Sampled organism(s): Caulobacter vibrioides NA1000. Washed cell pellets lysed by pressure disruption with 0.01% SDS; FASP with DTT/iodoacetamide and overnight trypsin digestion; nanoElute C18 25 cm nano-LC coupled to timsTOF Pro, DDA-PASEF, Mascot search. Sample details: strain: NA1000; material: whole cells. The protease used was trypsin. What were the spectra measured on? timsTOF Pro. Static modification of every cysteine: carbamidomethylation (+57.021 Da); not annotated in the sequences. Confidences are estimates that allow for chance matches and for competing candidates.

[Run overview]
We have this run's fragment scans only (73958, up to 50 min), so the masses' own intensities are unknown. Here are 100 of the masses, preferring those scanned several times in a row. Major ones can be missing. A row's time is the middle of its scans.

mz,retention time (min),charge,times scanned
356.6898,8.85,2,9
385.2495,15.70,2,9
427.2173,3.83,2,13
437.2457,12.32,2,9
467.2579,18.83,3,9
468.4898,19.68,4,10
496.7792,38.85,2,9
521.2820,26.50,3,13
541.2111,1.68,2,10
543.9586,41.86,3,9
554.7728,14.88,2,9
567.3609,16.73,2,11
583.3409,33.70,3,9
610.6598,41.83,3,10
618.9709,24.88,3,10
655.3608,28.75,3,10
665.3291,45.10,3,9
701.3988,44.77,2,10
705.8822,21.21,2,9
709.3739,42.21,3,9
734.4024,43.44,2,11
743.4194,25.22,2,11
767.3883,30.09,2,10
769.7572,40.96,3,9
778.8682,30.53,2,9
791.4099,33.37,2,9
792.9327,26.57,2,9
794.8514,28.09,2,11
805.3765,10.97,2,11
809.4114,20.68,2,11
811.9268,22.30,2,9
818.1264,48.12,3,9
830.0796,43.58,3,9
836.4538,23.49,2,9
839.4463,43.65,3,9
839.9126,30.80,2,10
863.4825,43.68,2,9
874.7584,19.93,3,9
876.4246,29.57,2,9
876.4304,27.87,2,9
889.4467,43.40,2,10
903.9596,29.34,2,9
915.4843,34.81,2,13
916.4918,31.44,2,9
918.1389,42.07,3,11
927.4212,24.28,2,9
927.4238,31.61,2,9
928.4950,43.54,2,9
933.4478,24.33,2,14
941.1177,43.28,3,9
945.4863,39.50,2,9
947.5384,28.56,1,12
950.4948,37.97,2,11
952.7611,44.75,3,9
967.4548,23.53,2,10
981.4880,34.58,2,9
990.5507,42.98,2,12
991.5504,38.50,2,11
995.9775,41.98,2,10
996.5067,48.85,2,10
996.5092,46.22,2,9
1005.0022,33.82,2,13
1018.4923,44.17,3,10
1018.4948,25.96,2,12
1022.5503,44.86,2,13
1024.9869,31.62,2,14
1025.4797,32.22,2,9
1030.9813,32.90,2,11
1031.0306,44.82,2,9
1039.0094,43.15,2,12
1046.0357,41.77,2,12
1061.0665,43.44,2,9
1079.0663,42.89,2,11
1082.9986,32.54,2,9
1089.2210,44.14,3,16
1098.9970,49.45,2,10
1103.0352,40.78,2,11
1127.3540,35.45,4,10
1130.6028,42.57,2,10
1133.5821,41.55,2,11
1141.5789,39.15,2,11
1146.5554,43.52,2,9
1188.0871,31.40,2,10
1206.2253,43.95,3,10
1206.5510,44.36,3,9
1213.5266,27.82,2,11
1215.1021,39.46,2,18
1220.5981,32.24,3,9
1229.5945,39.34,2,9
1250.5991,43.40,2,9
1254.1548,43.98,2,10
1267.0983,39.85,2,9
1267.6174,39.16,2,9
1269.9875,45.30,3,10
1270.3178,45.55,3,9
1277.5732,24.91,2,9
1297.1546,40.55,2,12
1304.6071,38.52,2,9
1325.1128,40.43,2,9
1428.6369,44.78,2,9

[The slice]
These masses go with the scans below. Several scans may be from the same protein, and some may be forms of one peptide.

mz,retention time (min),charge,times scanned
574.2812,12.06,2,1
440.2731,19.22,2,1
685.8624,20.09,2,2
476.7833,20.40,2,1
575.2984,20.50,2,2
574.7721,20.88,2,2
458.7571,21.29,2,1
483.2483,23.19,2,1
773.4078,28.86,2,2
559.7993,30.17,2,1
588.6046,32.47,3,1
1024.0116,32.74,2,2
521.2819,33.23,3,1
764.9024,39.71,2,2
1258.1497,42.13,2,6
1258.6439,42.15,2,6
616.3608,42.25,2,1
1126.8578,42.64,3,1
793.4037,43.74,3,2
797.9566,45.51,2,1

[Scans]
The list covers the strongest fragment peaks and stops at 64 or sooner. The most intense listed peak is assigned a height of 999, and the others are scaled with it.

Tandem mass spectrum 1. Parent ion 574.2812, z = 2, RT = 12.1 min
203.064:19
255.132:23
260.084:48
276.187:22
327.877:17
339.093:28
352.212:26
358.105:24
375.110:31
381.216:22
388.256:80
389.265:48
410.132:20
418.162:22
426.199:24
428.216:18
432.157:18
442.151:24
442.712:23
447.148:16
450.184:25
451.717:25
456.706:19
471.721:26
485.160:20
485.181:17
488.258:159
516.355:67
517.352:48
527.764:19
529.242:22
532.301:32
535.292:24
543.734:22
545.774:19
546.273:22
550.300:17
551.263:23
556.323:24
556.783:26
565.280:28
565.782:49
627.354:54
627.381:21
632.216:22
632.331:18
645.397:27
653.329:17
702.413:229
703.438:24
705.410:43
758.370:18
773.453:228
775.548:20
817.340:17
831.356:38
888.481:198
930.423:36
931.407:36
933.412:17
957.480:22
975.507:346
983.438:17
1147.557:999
Peptide: GDSDAGEKGLAK - 99%
Protein: DegP/HtrA-family serine protease (CCNA_02846, A0A0H3CA51)
Ions assigned:
260.084: b(3)
375.110: b(4)
388.256: y(4)
456.706: b(10)-H2O^2
485.160: b(6)-H2O
488.258: y(10)^2
516.355: y(5)
545.774: y(11)^2
546.273: y(11)^2 iso1
565.280: precursor-H2O^2
627.381: y(6)-H2O
632.216: b(7)
645.397: y(6)
702.413: y(7)
773.453: y(8)
817.340: b(9)
888.481: y(9)
930.423: b(10)
975.507: y(10)
983.438: b(11)-H2O
1147.557: precursor

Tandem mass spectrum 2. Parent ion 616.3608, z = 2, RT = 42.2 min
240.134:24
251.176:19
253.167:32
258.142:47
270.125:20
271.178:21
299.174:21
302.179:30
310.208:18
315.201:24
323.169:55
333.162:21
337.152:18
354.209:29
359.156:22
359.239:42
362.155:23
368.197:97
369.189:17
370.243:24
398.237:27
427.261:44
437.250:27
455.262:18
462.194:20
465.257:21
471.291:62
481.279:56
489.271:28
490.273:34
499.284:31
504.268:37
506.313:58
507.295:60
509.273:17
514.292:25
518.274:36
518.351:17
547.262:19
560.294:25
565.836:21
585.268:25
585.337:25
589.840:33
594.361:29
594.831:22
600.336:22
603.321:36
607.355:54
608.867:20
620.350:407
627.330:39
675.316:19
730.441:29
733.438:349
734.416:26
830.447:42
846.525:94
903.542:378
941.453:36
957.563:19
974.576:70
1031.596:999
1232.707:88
Peptide: TVGAGLINFALR - 99%
Protein: Multifunctional fusion protein (cysC, A0A0H3C9Q7)
Ions assigned:
240.134: b(3)-H2O
258.142: b(3)
271.178: y(2)-NH3
359.239: y(3)
368.197: b(5)-H2O
398.237: int. GLIN
471.291: a(6)
481.279: b(6)-H2O
499.284: b(6)
506.313: y(4)
565.836: y(11)^2
594.361: b(7)-H2O
603.321: y(5)-NH3
607.355: precursor-H2O^2
620.350: y(5)
733.438: y(6)
846.525: y(7)
903.542: y(8)
957.563: y(9)-NH3
974.576: y(9)
1031.596: y(10)

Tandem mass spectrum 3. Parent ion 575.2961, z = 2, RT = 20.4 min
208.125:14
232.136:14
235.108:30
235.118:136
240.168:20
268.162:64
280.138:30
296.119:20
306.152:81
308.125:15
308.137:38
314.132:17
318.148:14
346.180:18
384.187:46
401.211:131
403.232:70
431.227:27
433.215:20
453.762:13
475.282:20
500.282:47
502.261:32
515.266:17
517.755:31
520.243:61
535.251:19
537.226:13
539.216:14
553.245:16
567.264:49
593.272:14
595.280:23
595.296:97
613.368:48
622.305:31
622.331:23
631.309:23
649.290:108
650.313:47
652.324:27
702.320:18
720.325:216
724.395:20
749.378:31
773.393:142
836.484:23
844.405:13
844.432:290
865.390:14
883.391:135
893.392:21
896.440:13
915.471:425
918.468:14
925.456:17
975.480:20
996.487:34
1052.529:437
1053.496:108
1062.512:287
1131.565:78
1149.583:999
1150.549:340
Peptide: PHAACLVPER - 99%
Protein: Pyridoxine 5'-phosphate synthase (pdxJ, B8H623)
Ions assigned:
235.118: b(2)
280.138: int. HAA
306.152: b(3)
384.187: y(3)-NH3
401.211: y(3)
500.282: y(4)
517.755: y(9)-H2O^2
537.226: b(5)
613.368: y(5)
650.313: b(6)
749.378: b(7)
773.393: y(6)
844.432: y(7)
915.471: y(8)
975.480: b(9)
1052.529: y(9)
1149.583: precursor

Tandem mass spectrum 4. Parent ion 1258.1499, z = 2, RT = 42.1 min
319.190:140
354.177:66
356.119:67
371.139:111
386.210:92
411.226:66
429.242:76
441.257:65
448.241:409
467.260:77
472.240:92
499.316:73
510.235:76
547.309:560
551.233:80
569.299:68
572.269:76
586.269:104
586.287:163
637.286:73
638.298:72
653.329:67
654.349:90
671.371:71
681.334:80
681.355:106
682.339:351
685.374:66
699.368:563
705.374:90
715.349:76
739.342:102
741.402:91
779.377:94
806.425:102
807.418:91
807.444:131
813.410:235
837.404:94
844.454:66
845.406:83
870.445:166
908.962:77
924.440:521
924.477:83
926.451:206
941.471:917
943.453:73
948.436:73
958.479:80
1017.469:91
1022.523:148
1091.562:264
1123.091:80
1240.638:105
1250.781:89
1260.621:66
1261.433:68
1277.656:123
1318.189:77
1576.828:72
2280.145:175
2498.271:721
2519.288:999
Peptide: GDVLSNINGAPVTSVADVTSAVETAK - 90%
Protein: DegP/HtrA-family serine protease (CCNA_02846, A0A0H3CA51)
Ions assigned:
448.241: y(4)
472.240: b(5)
547.309: y(5)
586.287: b(6)
671.371: a(7)
681.334: y(14)-NH3^2
681.355: b(7)-H2O
682.339: b(7)-NH3
699.368: b(7)
705.374: y(7)
806.425: y(8)
813.410: b(8)
908.962: y(19)^2
924.440: b(10)-NH3
941.471: b(10)
1022.523: y(21)^2
1091.562: y(11)
1260.621: y(13)-NH3
1277.656: y(13)
2280.145: b(24)-H2O

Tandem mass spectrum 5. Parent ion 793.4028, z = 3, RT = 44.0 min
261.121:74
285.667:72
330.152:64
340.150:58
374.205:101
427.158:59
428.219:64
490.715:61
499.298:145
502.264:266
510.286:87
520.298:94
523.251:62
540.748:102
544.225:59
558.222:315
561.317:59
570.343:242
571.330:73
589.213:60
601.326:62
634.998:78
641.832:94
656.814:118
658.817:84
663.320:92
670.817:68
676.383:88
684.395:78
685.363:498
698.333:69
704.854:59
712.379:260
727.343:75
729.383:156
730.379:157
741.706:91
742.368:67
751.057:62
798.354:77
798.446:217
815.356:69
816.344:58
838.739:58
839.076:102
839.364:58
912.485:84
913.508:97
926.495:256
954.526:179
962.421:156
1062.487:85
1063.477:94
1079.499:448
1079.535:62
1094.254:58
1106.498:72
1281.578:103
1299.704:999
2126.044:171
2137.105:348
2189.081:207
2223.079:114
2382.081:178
Peptide: NLNDTTSSFVPYIQIDAPINR - 90%
Protein: DegP/HtrA-family serine protease (CCNA_02846, A0A0H3CA51)
Ions assigned:
374.205: int. PYI
499.298: y(4)
502.264: int. PYIQ
520.298: y(9)^2
685.363: y(6)
730.379: int. PYIQID
798.446: y(7)
815.356: b(8)-H2O
816.344: b(8)-NH3
962.421: b(9)-H2O
1079.499: b(10)
1299.704: y(11)

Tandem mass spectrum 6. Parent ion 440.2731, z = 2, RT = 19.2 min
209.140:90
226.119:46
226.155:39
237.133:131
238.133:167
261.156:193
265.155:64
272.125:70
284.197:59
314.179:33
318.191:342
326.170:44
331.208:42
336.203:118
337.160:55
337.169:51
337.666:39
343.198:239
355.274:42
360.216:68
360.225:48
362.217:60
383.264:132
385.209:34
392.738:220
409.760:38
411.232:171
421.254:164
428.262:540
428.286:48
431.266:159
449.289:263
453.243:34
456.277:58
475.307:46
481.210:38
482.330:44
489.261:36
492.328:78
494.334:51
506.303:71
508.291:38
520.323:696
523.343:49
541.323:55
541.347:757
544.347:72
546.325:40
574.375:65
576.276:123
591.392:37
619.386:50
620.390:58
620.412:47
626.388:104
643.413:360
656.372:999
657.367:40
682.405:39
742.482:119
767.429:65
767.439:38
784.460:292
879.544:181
Peptide: HVVLAVNK - 99%
Protein: Multifunctional fusion protein (cysC, A0A0H3C9Q7)
Ions assigned:
209.140: a(2)
237.133: b(2)
261.156: y(2)
284.197: int. VLA
318.191: b(3)-H2O
336.203: b(3)
343.198: y(3)-NH3
360.225: y(3)
383.264: int. VVLA
431.266: y(4)
449.289: b(4)
492.328: a(5)
520.323: b(5)
544.347: y(5)
619.386: b(6)
626.388: y(6)-NH3
643.413: y(6)
742.482: y(7)
879.544: precursor

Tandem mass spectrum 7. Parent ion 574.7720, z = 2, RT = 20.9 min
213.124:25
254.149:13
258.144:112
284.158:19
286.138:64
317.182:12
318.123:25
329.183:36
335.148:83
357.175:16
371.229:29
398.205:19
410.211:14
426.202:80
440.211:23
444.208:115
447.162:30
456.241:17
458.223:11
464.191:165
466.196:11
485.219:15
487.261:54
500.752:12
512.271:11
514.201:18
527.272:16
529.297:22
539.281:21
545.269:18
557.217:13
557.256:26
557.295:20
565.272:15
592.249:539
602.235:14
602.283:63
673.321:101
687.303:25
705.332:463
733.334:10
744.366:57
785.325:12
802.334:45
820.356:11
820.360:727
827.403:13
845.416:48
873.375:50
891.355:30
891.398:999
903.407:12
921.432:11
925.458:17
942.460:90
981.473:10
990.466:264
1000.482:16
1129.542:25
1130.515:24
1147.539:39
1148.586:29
Peptide: SAVADIQECR - 99%
Protein: Glutamine synthetase (glnA3, A0A0H3CCN7)
Ions assigned:
258.144: b(3)
286.138: int. VAD
318.123: y(2)-NH3
329.183: b(4)
335.148: y(2)
357.175: int. DIQ
426.202: b(5)-H2O
444.208: b(5)
447.162: y(3)-NH3
464.191: y(3)
529.297: a(6)
539.281: b(6)-H2O
557.295: b(6)
592.249: y(4)
705.332: y(5)
820.360: y(6)
891.398: y(7)
990.466: y(8)

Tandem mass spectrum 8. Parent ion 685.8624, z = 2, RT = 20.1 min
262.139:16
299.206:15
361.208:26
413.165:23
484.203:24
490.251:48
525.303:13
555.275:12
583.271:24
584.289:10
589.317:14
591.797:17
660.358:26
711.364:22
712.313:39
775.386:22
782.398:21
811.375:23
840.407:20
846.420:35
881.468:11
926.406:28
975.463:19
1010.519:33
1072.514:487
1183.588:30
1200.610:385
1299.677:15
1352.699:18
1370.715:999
Peptide: KLDAHM[Oxidation]QGLVDK - 90%
Protein: Beta-lactamase family protein (CCNA_01639, A0A0H3C9X4)
Ions assigned:
262.139: y(2)
361.208: y(3)
840.407: b(7)
1010.519: b(9)
1370.715: precursor

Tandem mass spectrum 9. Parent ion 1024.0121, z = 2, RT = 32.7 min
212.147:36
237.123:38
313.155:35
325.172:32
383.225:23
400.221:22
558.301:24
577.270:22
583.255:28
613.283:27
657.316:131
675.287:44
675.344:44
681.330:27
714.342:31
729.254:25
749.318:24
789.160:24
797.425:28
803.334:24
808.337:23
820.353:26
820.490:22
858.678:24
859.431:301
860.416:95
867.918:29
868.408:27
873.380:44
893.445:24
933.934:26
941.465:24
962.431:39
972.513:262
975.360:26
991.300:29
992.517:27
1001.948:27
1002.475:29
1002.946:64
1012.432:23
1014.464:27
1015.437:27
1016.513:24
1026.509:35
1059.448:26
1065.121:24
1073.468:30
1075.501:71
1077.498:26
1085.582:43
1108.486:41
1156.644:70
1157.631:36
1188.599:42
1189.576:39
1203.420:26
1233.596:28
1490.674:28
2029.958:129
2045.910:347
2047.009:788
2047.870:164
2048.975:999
Peptide: M[Oxidation]LTQSDGAAAILPSQTAAER - 90%
Protein: LPS export ABC transporter periplasmic protein LptC (CCNA_01226, A0A0H3C7M2)
Ions assigned:
313.155: int. PSQ
577.270: b(5)
675.344: y(6)
749.318: b(7)
803.334: b(8)-NH3
820.353: b(8)
859.431: y(8)
873.380: b(9)-H2O
962.431: b(10)
972.513: y(9)
1075.501: b(11)
1156.644: y(11)
1188.599: b(12)

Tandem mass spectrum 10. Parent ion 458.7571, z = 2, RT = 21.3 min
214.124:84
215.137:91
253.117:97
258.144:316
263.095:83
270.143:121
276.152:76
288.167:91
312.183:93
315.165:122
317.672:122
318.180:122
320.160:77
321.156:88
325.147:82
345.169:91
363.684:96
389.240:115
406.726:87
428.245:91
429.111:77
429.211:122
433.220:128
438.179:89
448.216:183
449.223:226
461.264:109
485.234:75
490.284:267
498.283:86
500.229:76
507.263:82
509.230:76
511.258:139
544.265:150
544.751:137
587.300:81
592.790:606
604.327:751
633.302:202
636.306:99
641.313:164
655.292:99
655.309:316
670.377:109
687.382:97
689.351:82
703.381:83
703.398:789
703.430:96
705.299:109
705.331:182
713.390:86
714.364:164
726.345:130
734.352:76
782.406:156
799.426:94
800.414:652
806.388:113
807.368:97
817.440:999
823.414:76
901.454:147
Peptide: VNVNTLEK - 99%
Protein: Multifunctional fusion protein (cysC, A0A0H3C9Q7)
Ions assigned:
258.144: y(2)-H2O
276.152: y(2)
315.165: int. VNT
389.240: y(3)
429.211: int. NVNT
490.284: y(4)
511.258: b(5)-NH3
587.300: y(5)-NH3
604.327: y(5)
703.398: y(6)
799.426: y(7)-H2O
800.414: y(7)-NH3
817.440: y(7)

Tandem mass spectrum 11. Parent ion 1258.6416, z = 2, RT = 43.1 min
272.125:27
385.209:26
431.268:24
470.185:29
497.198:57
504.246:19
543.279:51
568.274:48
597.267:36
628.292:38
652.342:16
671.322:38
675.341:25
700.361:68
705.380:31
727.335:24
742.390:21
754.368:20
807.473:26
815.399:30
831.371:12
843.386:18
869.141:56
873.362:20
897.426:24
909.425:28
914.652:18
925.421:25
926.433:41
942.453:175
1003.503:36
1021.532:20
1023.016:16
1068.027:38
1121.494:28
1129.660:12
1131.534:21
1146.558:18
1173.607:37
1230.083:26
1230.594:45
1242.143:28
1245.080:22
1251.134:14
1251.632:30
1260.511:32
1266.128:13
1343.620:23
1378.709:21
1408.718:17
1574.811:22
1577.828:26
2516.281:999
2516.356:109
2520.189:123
Peptide: GDVLSNIN[Deamidated]GAPVTSVADVTSAVETAK - 50%; GDVLSN[Deamidated]INGAPVTSVADVTSAVETAK - 5%
The peaks do not settle the modification site.
Protein: DegP/HtrA-family serine protease (CCNA_02846, A0A0H3CA51), if the peptide is right
Ions assigned, assuming the first:
272.125: b(3)
385.209: b(4)
568.274: b(6)-H2O
705.380: y(7)
925.421: b(10)-NH3
942.453: b(10)
1003.503: y(10)-NH3
1023.016: y(21)^2
1173.607: y(12)-NH3
1378.709: y(14)
2516.281: precursor

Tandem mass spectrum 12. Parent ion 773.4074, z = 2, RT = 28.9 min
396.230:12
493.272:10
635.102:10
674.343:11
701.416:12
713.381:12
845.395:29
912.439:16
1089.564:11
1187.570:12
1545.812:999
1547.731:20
Peptide: REEVTTEGGLDVIK - 60%
Protein: Pyridoxine 5'-phosphate synthase (pdxJ, B8H623), if the peptide is right
Ions assigned:
701.416: y(7)
845.395: b(7)
1187.570: b(11)
1545.812: precursor

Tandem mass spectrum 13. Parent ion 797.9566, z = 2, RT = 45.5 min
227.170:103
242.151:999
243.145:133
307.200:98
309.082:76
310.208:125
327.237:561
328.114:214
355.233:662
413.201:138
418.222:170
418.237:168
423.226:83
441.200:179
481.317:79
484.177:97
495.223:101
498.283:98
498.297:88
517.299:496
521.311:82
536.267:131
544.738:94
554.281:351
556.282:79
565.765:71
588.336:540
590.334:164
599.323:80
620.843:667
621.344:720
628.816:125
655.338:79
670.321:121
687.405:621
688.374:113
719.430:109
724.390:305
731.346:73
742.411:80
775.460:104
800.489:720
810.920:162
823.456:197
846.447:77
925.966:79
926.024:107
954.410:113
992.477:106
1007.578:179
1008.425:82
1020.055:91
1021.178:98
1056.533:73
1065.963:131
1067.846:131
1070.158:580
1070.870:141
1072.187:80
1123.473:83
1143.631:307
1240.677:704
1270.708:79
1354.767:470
Peptide: AGLLPDDILVAVN[Deamidated]GVK - 90%
Protein: DegP/HtrA-family serine protease (CCNA_02846, A0A0H3CA51)
Ions assigned:
242.151: b(3)
327.237: a(4)
328.114: int. PDD
355.233: b(4)
441.200: int. LPDD
517.299: y(5)
554.281: int. PDDIL
588.336: y(6)
620.843: y(12)^2
621.344: y(12)^2 iso1
687.405: y(7)
800.489: y(8)
1007.578: b(10)
1143.631: y(11)
1240.677: y(12)

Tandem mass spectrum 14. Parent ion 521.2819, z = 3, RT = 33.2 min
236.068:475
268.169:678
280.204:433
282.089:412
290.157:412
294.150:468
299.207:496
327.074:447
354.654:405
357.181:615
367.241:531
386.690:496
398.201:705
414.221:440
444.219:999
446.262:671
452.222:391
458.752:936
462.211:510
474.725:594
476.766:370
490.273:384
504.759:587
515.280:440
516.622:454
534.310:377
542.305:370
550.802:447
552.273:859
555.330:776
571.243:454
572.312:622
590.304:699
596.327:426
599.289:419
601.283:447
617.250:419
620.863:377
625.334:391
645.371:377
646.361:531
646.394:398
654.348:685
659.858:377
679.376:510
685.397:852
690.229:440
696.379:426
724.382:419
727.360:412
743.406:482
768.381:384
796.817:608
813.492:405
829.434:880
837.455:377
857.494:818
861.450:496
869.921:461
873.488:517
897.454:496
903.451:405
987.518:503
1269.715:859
Peptide: GFSGLIASGSIKPGDR - 90%
Protein: Multifunctional fusion protein (cysC, A0A0H3C9Q7)
Ions assigned:
444.219: y(4)
458.752: y(9)^2
515.280: precursor-H2O^3
550.802: y(11)^2
572.312: y(5)
646.361: b(7)
679.376: y(14)^2
685.397: y(6)
987.518: y(10)

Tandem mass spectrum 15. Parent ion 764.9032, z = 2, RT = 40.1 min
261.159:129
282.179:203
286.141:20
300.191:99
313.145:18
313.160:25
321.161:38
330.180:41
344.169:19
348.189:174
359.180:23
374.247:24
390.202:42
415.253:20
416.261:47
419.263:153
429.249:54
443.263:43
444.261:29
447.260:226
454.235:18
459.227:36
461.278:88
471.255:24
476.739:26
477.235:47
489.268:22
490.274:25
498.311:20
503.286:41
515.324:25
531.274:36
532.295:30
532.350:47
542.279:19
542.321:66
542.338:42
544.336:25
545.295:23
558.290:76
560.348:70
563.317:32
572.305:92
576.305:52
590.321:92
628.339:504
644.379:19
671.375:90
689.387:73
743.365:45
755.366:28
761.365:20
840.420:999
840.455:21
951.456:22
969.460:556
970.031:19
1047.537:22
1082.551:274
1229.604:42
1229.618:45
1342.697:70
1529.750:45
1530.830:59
Peptide: VSLFIEPDPDQIR - 99%
Protein: Pyridoxine 5'-phosphate synthase (pdxJ, B8H623)
Ions assigned:
261.159: int. LF
282.179: b(3)-H2O
300.191: b(3)
330.180: int. SLF-H2O
348.189: int. SLF
390.202: int. FIE
416.261: y(3)
419.263: a(4)
429.249: b(4)-H2O
447.260: b(4)
461.278: int. SLFI
503.286: int. LFIE
532.350: a(5)
542.338: b(5)-H2O
560.348: b(5)
628.339: y(5)
671.375: b(6)-H2O
689.387: b(6)
743.365: y(6)
840.420: y(7)
951.456: y(8)-H2O
969.460: y(8)
1082.551: y(9)
1229.618: y(10)
1342.697: y(11)

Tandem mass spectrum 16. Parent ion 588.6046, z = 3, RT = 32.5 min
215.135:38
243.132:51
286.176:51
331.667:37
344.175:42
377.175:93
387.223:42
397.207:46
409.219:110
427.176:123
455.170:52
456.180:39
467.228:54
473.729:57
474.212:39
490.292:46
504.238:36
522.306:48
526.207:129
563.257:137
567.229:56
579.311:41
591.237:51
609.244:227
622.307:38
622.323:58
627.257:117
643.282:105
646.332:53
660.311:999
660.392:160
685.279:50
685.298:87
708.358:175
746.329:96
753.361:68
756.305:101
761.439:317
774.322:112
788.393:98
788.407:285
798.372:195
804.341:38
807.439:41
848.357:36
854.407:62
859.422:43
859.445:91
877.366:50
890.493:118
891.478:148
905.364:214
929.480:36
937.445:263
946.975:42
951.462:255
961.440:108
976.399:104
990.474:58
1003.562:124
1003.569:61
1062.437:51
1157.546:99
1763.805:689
Peptide: HGMEATFMAKPWSDR - 99%
Protein: Glutamine synthetase (glnA3, A0A0H3CCN7)
Ions assigned:
377.175: y(3)
427.176: a(4)
455.170: b(4)
526.207: b(5)
563.257: y(4)
609.244: b(6)-H2O
627.257: b(6)
643.282: y(5)-NH3
660.311: y(5)
746.329: a(7)
756.305: b(7)-H2O
774.322: b(7)
788.407: y(6)
859.445: y(7)
877.366: a(8)
905.364: b(8)
976.399: b(9)
990.474: y(8)
1763.805: precursor
Another precursor seems to contribute: TAIETGITELK (2+), giving b(3) 286.176, y(6) 660.392, y(7) 761.439, y(9) 1003.569

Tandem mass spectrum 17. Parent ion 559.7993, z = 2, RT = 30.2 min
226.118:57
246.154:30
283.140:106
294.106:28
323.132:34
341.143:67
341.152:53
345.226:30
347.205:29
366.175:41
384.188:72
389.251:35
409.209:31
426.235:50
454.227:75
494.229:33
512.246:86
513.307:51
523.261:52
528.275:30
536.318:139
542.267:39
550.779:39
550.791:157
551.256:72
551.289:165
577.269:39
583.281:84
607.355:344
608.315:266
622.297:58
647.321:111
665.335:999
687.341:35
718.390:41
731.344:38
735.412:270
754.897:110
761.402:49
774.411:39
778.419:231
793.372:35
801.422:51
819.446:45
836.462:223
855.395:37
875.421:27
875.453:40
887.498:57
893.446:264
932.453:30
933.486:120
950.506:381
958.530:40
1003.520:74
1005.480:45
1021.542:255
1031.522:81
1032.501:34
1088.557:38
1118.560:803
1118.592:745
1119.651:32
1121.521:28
Peptide: PANTQAFLTR - 99%
Protein: Thiol:disulfide interchange protein tlpA (CCNA_03788, A0A0H3CED5)
Ions assigned:
283.140: b(3)
366.175: b(4)-H2O
384.188: b(4)
389.251: y(3)
512.246: b(5)
536.318: y(4)
550.791: precursor-H2O^2
551.289: precursor-NH3^2
583.281: b(6)
607.355: y(5)
718.390: y(6)-NH3
735.412: y(6)
836.462: y(7)
933.486: y(8)-NH3
950.506: y(8)
1021.542: y(9)
1118.592: precursor

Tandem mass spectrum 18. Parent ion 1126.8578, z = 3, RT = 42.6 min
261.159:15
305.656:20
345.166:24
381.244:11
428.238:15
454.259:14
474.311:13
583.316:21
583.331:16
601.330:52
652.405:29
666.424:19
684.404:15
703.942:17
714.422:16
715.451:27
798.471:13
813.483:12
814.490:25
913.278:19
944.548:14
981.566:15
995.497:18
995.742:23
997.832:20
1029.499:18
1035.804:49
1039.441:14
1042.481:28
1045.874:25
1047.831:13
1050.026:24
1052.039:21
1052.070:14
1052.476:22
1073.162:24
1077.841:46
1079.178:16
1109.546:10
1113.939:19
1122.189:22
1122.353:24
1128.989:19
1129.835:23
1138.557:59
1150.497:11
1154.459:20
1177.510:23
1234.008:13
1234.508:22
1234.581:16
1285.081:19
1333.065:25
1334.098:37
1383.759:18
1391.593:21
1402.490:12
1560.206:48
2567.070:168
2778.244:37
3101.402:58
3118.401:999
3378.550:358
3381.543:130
Peptide: FLPGSVLVVDTNGADCEDTGLVWEDGDADRR - 60%
Protein: Glutamine synthetase (glnA3, A0A0H3CCN7), if the peptide is right
Ions assigned:
261.159: b(2)
345.166: y(6)^2
428.238: y(3)-H2O
583.331: b(6)-H2O
601.330: b(6)
714.422: b(7)
813.483: b(8)
1234.008: y(22)^2
1234.508: y(22)^2 iso1
1333.065: y(24)^2
2778.244: y(25)
3101.402: y(29)-NH3
3118.401: y(29)
3378.550: precursor

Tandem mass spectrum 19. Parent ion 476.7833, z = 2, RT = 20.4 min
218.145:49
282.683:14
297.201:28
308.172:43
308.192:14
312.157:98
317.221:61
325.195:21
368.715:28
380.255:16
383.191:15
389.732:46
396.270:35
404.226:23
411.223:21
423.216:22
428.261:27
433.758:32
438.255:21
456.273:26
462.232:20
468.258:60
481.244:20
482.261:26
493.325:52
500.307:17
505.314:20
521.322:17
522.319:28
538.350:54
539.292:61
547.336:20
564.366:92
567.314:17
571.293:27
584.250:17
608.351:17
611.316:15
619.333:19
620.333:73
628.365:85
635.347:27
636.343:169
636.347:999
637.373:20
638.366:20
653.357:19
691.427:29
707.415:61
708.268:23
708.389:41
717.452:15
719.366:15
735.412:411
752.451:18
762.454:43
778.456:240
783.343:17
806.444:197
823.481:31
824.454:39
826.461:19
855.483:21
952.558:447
Peptide: unknown

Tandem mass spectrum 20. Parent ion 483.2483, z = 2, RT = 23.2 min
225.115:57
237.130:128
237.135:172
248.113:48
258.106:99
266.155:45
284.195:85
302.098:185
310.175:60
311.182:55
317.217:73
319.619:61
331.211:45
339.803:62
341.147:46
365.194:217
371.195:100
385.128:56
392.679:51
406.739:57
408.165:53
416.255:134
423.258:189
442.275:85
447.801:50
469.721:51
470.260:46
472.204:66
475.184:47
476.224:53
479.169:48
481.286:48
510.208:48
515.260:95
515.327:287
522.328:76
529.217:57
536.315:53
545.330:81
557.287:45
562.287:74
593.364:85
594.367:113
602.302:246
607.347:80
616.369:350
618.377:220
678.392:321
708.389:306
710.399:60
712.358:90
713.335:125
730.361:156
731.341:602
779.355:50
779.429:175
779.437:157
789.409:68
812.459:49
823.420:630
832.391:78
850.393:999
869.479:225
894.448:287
Peptide: AADDAVLYK - 99%
Protein: Glutamine synthetase (glnA3, A0A0H3CCN7)
Ions assigned:
258.106: b(3)
310.175: y(2)
423.258: y(3)
522.328: y(4)
593.364: y(5)
708.389: y(6)
823.420: y(7)
894.448: y(8)

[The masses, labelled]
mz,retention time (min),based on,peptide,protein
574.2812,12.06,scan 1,GDSDAGEKGLAK,DegP/HtrA-family serine protease (A0A0H3CA51)
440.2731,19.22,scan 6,HVVLAVNK,cysC
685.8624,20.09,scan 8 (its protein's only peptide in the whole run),KLDAHM[Oxidation]QGLVDK,Beta-lactamase family protein (A0A0H3C9X4) (rests on one peptide)
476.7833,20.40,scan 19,unlabelled,-
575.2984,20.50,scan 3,PHAACLVPER,pdxJ
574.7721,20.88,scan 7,SAVADIQECR,glnA3
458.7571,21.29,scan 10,VNVNTLEK,cysC
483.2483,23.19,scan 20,AADDAVLYK,glnA3
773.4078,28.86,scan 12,REEVTTEGGLDVIK (uncertain),"pdxJ, if the peptide is right"
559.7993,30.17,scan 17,PANTQAFLTR,Thiol:disulfide interchange protein tlpA (A0A0H3CED5)
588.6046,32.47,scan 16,HGMEATFMAKPWSDR,glnA3
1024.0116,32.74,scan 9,M[Oxidation]LTQSDGAAAILPSQTAAER,LPS export ABC transporter periplasmic protein LptC (A0A0H3C7M2)
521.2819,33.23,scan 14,GFSGLIASGSIKPGDR,cysC
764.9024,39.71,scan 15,VSLFIEPDPDQIR,pdxJ
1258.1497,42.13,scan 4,GDVLSNINGAPVTSVADVTSAVETAK,DegP/HtrA-family serine protease (A0A0H3CA51)
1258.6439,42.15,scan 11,GDVLSNIN[Deamidated]GAPVTSVADVTSAVETAK (only a guess),"DegP/HtrA-family serine protease (A0A0H3CA51), if the peptide is right"
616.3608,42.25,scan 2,TVGAGLINFALR,cysC
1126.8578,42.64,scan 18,FLPGSVLVVDTNGADCEDTGLVWEDGDADRR (uncertain),"glnA3, if the peptide is right"
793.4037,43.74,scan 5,NLNDTTSSFVPYIQIDAPINR,DegP/HtrA-family serine protease (A0A0H3CA51)
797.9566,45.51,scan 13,AGLLPDDILVAVN[Deamidated]GVK,DegP/HtrA-family serine protease (A0A0H3CA51)

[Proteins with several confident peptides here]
- Scans 1, 4, 5 and 13: 4 peptides of DegP/HtrA-family serine protease (CCNA_02846, A0A0H3CA51). These scans cover residues 233-253, 348-363 and 467-504 of its 530 residues. Scan 11 may belong here too.
- Scans 2, 6, 10 and 14: 4 peptides of Multifunctional fusion protein (cysC, A0A0H3C9Q7). These scans cover residues 159-166, 258-273, 371-378 and 424-435 of its 635 residues.
- Scans 3 and 15: 2 peptides of Pyridoxine 5'-phosphate synthase (pdxJ, B8H623). These scans cover residues 90-99 and 132-144 of its 254 residues. Scan 12 may belong here too.
- Scans 7, 16 and 20: 3 peptides of Glutamine synthetase (glnA3, A0A0H3CCN7). These scans cover residues 3-12, 229-237 and 247-261 of its 460 residues. Scan 18 may belong here too.